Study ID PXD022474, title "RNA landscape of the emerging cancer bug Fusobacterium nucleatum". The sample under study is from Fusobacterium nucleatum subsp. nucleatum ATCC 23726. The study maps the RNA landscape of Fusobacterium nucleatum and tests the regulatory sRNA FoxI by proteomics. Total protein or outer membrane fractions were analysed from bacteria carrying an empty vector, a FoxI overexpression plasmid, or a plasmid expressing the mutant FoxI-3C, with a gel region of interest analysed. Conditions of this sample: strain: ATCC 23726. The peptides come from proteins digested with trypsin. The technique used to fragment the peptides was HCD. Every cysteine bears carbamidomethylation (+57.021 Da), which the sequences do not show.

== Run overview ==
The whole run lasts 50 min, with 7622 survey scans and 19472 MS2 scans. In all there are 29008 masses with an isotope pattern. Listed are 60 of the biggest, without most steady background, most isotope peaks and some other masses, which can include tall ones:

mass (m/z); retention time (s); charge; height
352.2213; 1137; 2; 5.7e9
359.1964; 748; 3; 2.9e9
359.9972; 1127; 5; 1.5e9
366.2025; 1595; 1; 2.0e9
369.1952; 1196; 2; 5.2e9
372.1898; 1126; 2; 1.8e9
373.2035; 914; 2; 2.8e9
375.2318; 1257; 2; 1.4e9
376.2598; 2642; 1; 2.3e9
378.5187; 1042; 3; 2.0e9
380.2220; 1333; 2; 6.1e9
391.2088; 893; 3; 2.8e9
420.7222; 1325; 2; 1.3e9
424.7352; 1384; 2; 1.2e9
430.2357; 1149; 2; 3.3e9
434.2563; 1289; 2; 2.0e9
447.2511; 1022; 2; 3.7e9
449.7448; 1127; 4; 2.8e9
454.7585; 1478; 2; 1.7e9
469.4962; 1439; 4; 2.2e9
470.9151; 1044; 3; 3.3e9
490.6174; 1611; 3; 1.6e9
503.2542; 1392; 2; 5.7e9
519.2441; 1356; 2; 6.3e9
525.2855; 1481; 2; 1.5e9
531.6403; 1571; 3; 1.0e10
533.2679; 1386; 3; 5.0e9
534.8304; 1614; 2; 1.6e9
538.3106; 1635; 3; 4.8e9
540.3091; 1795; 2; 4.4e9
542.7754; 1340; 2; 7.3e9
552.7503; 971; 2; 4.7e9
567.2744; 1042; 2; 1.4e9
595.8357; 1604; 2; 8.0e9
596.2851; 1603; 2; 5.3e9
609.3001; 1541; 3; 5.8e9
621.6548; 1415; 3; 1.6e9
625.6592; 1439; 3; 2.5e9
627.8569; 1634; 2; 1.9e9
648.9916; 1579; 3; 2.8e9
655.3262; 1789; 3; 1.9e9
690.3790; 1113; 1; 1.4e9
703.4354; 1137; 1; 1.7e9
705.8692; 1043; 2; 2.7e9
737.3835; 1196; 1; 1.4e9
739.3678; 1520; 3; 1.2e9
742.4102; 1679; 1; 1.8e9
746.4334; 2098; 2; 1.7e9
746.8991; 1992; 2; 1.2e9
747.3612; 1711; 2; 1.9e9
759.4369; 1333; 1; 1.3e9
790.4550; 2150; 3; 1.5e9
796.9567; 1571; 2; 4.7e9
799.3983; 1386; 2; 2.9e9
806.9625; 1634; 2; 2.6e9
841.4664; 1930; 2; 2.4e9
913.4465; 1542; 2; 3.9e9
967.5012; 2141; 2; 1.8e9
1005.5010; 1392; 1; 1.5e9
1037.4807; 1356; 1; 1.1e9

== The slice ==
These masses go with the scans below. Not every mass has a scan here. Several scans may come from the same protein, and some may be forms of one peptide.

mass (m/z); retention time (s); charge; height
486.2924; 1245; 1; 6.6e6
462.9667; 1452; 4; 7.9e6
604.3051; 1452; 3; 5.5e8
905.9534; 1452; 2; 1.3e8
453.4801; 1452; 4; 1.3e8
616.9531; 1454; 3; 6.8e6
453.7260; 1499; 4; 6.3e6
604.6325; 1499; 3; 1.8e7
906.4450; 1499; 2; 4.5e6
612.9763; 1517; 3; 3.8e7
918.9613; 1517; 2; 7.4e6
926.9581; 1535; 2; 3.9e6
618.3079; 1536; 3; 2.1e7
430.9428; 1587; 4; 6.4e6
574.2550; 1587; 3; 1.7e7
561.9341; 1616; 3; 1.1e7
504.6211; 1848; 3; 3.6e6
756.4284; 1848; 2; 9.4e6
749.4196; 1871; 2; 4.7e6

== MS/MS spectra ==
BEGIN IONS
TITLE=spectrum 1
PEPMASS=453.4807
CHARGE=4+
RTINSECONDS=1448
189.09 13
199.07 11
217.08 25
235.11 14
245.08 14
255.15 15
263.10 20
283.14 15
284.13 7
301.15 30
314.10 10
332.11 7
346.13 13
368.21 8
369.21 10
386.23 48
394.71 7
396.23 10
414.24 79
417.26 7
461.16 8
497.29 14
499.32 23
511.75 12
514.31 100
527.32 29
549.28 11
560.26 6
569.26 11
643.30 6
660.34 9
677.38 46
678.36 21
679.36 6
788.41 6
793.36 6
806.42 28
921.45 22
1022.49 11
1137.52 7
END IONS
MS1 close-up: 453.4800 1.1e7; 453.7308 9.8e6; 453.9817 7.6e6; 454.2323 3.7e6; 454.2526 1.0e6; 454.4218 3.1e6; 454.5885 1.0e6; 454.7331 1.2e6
Suggested sequence: KGDIIFDTDEYPNRK (very high)
Fragment ions:
189.09,internal-DT-CO
199.07,internal-DT-H2O
217.08,internal-DT
235.11,internal-FD-CO
245.08,internal-DE
263.10,internal-FD
283.14,b3-H2O
284.13,b3-NH3
301.15,b3
314.10,internal-DTD-H2O
332.11,internal-DTD
346.13,internal-TDE
394.71,y6-H2O++
396.23,b4-H2O
414.24,b4
417.26,y3
497.29,y4-NH3
499.32,a5
511.75,y8++
514.31,y4
527.32,b5
560.26,y9-H2O++
569.26,y9++
677.38,y5
788.41,y6-H2O
806.42,y6
921.45,y7
1022.49,y8
1137.52,y9

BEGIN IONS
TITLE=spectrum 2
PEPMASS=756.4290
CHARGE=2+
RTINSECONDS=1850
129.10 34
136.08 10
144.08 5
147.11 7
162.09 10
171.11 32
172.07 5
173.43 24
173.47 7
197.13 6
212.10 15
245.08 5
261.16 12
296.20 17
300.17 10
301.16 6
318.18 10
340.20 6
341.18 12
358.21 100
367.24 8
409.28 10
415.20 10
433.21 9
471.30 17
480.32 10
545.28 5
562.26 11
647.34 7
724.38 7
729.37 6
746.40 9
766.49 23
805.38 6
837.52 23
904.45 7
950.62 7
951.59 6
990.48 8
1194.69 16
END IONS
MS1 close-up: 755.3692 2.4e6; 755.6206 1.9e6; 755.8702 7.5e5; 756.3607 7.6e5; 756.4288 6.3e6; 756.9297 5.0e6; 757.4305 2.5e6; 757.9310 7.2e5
Suggested sequence: [Acetyl]-FKDEIAPVVIPNK (high)
Fragment ions:
129.10,y1-H2O
147.11,y1
162.09,a1
197.13,internal-PV
212.10,internal-PN
261.16,y2
296.20,internal-PVV
300.17,b2-H2O
301.16,b2-NH3
318.18,b2
341.18,y3-NH3
358.21,y3
409.28,internal-PVVI
415.20,b3-H2O
433.21,b3
471.30,y4
562.26,b4
766.49,y7
837.52,y8
950.62,y9
1194.69,y11

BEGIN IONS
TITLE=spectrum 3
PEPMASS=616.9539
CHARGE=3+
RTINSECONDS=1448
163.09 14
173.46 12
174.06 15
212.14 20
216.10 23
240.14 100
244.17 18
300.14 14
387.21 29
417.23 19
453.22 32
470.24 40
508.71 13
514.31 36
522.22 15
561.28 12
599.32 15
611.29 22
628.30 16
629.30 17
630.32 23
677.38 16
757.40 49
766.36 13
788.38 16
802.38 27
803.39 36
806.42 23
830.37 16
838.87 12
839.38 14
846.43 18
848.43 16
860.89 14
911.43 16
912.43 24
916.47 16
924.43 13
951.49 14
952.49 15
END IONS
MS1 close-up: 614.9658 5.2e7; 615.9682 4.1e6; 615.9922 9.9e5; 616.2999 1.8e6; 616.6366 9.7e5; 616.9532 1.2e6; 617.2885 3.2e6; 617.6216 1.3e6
Suggested sequence: KGDIIFDTDEYPNRK and a calcium ion in place of two protons (+37.947 Da), position not fixed by the fragments (low)
Fragment ions:
514.31,y4
522.22,b9++
677.38,y5
806.42,y6
860.89,y14++

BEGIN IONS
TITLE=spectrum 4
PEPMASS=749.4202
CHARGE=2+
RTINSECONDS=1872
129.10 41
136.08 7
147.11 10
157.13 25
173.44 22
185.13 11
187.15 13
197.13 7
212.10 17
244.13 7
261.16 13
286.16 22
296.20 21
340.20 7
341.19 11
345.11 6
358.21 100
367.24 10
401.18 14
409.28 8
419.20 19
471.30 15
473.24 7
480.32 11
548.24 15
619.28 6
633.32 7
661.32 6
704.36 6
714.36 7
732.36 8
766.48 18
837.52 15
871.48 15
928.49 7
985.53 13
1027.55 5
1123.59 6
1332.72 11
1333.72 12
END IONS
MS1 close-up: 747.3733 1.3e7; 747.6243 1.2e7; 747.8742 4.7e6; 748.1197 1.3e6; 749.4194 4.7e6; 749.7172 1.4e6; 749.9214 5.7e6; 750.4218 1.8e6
Relative to scan 2, this peptide measures about 14.02 Da lighter. The peaks in common include scan 2's y1, y2, y3, y4 and y7. Moved by the same mass: scan 2's b3 to 419.20, b4 to 548.24.
Suggested sequence: [Formyl]-FKDEIAPVVIPNK (high)
Fragment ions:
129.10,y1-H2O
147.11,y1
157.13,internal-IA-CO
185.13,internal-IA
197.13,internal-PV
212.10,internal-PN
244.13,y2-NH3
261.16,y2
286.16,b2-H2O
296.20,internal-PVV
340.20,y3-H2O
341.19,y3-NH3
358.21,y3
367.24,internal-APVV
401.18,b3-H2O
409.28,internal-PVVI
419.20,b3
471.30,y4
548.24,b4
633.32,a5
661.32,b5
704.36,a6
732.36,b6
766.48,y7
928.49,b8
1027.55,b9
1333.72,b12-H2O

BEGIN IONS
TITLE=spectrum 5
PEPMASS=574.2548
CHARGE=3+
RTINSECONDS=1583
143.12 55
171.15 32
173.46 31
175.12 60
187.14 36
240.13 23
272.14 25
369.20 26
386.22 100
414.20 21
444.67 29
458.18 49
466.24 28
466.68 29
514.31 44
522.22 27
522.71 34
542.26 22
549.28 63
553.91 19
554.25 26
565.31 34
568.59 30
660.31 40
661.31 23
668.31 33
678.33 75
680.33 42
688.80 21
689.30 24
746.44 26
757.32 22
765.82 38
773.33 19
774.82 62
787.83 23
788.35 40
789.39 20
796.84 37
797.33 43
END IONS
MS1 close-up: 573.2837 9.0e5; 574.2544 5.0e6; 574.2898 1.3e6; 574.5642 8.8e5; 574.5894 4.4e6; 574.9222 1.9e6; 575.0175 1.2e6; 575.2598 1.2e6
Suggested sequence: KGDIIFDTDEYPNR + a calcium ion in place of two protons (+37.947 Da) (site open) (low)
Fragment ions:
175.12,y1
272.14,y2-NH3
386.22,y3
522.22,b9++
549.28,y4
568.59,p-NH3+++
660.31,y5-H2O
678.33,y5
787.83,y13-H2O++
796.84,y13++
797.33,y13++ M+1

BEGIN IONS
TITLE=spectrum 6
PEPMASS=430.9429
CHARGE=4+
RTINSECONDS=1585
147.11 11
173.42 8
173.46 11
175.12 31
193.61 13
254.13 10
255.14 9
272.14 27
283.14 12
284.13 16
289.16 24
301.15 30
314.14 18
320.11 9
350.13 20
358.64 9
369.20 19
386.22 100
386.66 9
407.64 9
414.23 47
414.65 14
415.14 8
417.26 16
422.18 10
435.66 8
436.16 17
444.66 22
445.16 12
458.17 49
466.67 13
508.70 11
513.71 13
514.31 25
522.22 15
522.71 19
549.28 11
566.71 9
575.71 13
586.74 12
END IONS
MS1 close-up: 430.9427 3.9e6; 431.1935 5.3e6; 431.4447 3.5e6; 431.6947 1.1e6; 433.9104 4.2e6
Compared with scan 1, this peptide measures about 90.15 Da lighter. The peaks in common include that scan's b3 and b4. Moved by the same mass, divided by the ion's charge: scan 1's y8++ to 466.67 (y7++ here).
Suggested sequence: KGDIIFDTDEYPNR and a calcium ion in place of two protons (+37.947 Da), position not fixed by the fragments (high)
Fragment ions:
175.12,y1
193.61,y3++
272.14,y2-NH3
283.14,b3-H2O
284.13,b3-NH3
289.16,y2
301.15,b3
358.64,y5++
407.64,y6-NH3++
414.23,b4
466.67,y7++
549.28,y4
586.74,b10++

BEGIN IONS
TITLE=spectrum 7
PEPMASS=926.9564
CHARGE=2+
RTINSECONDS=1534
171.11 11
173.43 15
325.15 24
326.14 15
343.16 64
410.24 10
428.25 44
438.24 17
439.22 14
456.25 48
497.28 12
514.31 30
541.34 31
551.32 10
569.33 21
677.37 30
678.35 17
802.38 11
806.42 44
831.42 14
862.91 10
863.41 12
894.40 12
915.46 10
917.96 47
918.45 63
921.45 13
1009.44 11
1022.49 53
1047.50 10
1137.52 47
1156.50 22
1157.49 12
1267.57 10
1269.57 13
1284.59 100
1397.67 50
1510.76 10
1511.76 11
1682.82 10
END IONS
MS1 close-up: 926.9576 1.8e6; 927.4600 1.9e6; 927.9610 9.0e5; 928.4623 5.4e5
Against scan 1, this peptide measures about 42.00 Da heavier. The peaks in common include that scan's y4, y5, y6, y7, y8 and y9. Shifted by that mass: scan 1's b3 to 343.16, b4 to 456.25, b5 to 569.33.
Suggested sequence: [Acetyl]-KGDIIFDTDEYPNRK (high)
Fragment ions:
171.11,b1
325.15,b3-H2O
326.14,b3-NH3
343.16,b3
428.25,a4
438.24,b4-H2O
439.22,b4-NH3
456.25,b4
497.28,y4-NH3
514.31,y4
541.34,a5
551.32,b5-H2O
569.33,b5
677.37,y5
806.42,y6
831.42,b7
917.96,p-H2O++
918.45,p-NH3++
921.45,y7
1022.49,y8
1047.50,b9
1137.52,y9
1267.57,y10-NH3
1284.59,y10
1397.67,y11
1510.76,y12
1511.76,y12 M+1
1682.82,y14

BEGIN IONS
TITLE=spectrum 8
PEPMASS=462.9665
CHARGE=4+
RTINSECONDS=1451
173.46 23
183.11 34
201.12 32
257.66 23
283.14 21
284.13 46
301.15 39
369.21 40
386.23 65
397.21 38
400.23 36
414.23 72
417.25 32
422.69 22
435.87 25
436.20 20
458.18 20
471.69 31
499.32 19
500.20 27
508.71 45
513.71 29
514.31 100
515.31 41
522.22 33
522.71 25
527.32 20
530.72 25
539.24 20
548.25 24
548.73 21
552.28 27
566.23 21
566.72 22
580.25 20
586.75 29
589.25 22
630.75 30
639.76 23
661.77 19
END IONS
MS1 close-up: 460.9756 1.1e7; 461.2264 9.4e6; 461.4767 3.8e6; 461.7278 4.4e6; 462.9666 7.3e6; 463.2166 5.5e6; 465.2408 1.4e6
Relative to scan 1, this peptide measures about 37.94 Da heavier. The peaks in common include scan 1's b3, b4, b5 and y4. Shifted by that mass, divided by the ion's charge: that scan's y8++ to 530.72.
Suggested sequence: KGDIIFDTDEYPNRK with a calcium ion in place of two protons (+37.947 Da); the site is not settled (high)
Fragment ions:
257.66,y4++
283.14,b3-H2O
284.13,b3-NH3
301.15,b3
397.21,b4-NH3
414.23,b4
422.69,y6++
471.69,y7-NH3++
514.31,y4
527.32,b5
530.72,y8++
586.75,b10++
661.77,y10++

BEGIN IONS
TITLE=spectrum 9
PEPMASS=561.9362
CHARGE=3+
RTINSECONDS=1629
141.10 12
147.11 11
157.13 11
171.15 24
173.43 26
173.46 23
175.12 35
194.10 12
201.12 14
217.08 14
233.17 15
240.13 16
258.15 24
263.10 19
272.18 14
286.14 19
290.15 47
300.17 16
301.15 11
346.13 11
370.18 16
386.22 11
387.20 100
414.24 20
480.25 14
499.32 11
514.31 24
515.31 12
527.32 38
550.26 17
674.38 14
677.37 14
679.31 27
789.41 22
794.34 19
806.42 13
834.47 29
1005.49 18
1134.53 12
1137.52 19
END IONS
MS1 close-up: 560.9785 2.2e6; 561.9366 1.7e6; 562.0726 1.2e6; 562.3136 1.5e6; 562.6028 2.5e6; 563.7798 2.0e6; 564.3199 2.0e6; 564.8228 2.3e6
Compared with scan 6, this peptide measures about 36.96 Da lighter. Recurring here: that scan's b3, b4 and y1.
Suggested sequence: KGDIIFDTDEYPN[Deamidated]R (very high)
Fragment ions:
175.12,y1
194.10,y3++
217.08,internal-DT
286.14,internal-GDI
290.15,y2
301.15,b3
370.18,y3-NH3
387.20,y3
414.24,b4
499.32,a5
527.32,b5
550.26,y4
674.38,b6
679.31,y5
789.41,b7
794.34,y6
1005.49,b9
1134.53,b10

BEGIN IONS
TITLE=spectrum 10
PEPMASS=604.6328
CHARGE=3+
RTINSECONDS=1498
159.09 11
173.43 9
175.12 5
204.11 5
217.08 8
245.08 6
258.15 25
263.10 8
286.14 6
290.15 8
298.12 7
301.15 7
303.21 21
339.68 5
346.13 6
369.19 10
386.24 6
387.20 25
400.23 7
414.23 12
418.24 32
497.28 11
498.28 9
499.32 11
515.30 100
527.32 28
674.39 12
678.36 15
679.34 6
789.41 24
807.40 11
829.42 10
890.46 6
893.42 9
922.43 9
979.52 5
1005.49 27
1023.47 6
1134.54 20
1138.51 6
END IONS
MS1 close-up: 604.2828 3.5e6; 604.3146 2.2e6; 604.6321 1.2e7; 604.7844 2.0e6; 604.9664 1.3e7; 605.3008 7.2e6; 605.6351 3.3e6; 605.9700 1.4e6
Suggested sequence: KGDIIFDTDEYPN[Deamidated]RK (low); alternatively KGDIIFDTDEYPNR[Deamidated]K (low)
Fragment ions (top candidate):
217.08,internal-DT
245.08,internal-DE
258.15,y4++
263.10,internal-FD
286.14,internal-GDI
301.15,b3
303.21,y2
339.68,y5++
386.24,a4
400.23,y3-H2O
414.23,b4
418.24,y3
497.28,y4-H2O
498.28,y4-NH3
515.30,y4
527.32,b5
674.39,b6
678.36,y5
789.41,b7
807.40,y6
890.46,b8
922.43,y7
1005.49,b9
1023.47,y8
1134.54,b10
1138.51,y9

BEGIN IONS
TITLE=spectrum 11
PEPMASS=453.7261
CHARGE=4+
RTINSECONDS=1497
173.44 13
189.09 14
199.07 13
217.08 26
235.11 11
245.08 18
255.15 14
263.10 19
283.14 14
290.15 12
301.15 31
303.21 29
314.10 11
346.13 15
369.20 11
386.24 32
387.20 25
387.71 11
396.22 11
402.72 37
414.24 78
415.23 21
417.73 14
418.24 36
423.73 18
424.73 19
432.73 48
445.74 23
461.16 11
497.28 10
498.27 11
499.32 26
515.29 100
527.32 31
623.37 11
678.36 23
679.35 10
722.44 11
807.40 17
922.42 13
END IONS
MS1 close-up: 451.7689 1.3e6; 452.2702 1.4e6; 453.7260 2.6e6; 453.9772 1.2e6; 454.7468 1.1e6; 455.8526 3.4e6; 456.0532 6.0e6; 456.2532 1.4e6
Relative to scan 1, the neutral mass is about 0.98 Da heavier. The peaks in common include that scan's b3, b4 and b5. Moved by the same mass: that scan's y3 to 418.24, y4 to 515.29, y5 to 678.36, y6 to 807.40, y7 to 922.42.
Suggested sequence: KGDIIFDTDEYPN[Deamidated]RK (high); alternatively KGDIIFDTDEYPNR[Deamidated]K (very low)
Fragment ions (top candidate):
235.11,internal-FD-CO
245.08,internal-DE
263.10,internal-FD
283.14,b3-H2O
301.15,b3
303.21,y2
346.13,internal-TDE
386.24,a4
396.22,b4-H2O
414.24,b4
418.24,y3
497.28,y4-H2O
498.27,y4-NH3
499.32,a5
515.29,y4
527.32,b5
678.36,y5
807.40,y6
922.42,y7

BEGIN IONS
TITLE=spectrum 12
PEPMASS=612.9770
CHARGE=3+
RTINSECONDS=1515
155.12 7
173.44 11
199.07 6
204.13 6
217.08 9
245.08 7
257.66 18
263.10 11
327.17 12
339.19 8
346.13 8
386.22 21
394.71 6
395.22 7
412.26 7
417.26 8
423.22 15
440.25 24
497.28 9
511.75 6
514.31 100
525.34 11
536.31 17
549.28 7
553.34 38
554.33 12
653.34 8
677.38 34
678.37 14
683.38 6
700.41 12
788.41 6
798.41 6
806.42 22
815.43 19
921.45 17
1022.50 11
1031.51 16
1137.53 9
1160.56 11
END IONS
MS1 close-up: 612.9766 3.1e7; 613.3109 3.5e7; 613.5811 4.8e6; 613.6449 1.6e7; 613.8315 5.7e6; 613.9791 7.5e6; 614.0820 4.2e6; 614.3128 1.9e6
Relative to scan 1, this peptide measures about 26.02 Da heavier. Recurring here: scan 1's y3, y4, y5, y6, y7, y8, y8++ and y9. Shifted by that mass: that scan's b3 to 327.17, b4 to 440.25, b5 to 553.34.
Suggested sequence: [Delta:H(2)C(2)]-KGDIIFDTDEYPNRK (high)
Fragment ions:
155.12,b1
199.07,internal-DT-H2O
217.08,internal-DT
257.66,y4++
263.10,internal-FD
327.17,b3
339.19,y5++
394.71,y6-H2O++
412.26,a4
417.26,y3
423.22,b4-NH3
440.25,b4
497.28,y4-NH3
511.75,y8++
514.31,y4
525.34,a5
536.31,b5-NH3
553.34,b5
677.38,y5
683.38,b6-NH3
700.41,b6
788.41,y6-H2O
798.41,b7-NH3
806.42,y6
815.43,b7
921.45,y7
1022.50,y8
1031.51,b9
1137.53,y9
1160.56,b10

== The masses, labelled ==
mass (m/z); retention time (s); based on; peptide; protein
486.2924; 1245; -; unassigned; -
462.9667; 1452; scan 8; KGDIIFDTDEYPNRK and a calcium ion in place of two protons (+37.947 Da), position not fixed by the fragments; atoB
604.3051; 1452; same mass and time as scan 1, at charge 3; KGDIIFDTDEYPNRK; atoB
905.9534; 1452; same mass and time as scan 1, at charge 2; KGDIIFDTDEYPNRK; atoB
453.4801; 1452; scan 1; KGDIIFDTDEYPNRK; atoB
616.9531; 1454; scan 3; KGDIIFDTDEYPNRK with a calcium ion in place of two protons (+37.947 Da); the site is not settled (only a guess); atoB, if the peptide is right
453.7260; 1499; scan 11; KGDIIFDTDEYPN[Deamidated]RK (site uncertain); atoB
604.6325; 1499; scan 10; KGDIIFDTDEYPN[Deamidated]RK (site uncertain); atoB
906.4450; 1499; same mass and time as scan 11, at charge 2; KGDIIFDTDEYPN[Deamidated]RK (site uncertain); atoB
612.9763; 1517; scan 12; [Delta:H(2)C(2)]-KGDIIFDTDEYPNRK; atoB
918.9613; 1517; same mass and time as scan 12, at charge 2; [Delta:H(2)C(2)]-KGDIIFDTDEYPNRK; atoB
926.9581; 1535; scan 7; [Acetyl]-KGDIIFDTDEYPNRK; atoB
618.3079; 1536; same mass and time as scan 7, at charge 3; [Acetyl]-KGDIIFDTDEYPNRK; atoB
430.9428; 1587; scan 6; KGDIIFDTDEYPNR + a calcium ion in place of two protons (+37.947 Da) (site open); atoB
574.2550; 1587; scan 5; KGDIIFDTDEYPNR plus a calcium ion in place of two protons (+37.947 Da), site not determined (only a guess); atoB, if the peptide is right
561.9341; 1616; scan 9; KGDIIFDTDEYPN[Deamidated]R; atoB
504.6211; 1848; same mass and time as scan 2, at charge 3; [Acetyl]-FKDEIAPVVIPNK; atoB
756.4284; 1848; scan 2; [Acetyl]-FKDEIAPVVIPNK; atoB
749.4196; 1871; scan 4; [Formyl]-FKDEIAPVVIPNK; atoB

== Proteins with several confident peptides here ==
- Scans 1, 2, 4, 6, 7, 8, 9, 10, 11 and 12: 3 peptides of Acetyl-CoA C-acetyltransferase (atoB, D5RE94). These scans cover residues 196-223 of its 402 residues. Scans 3 and 5 may belong here too.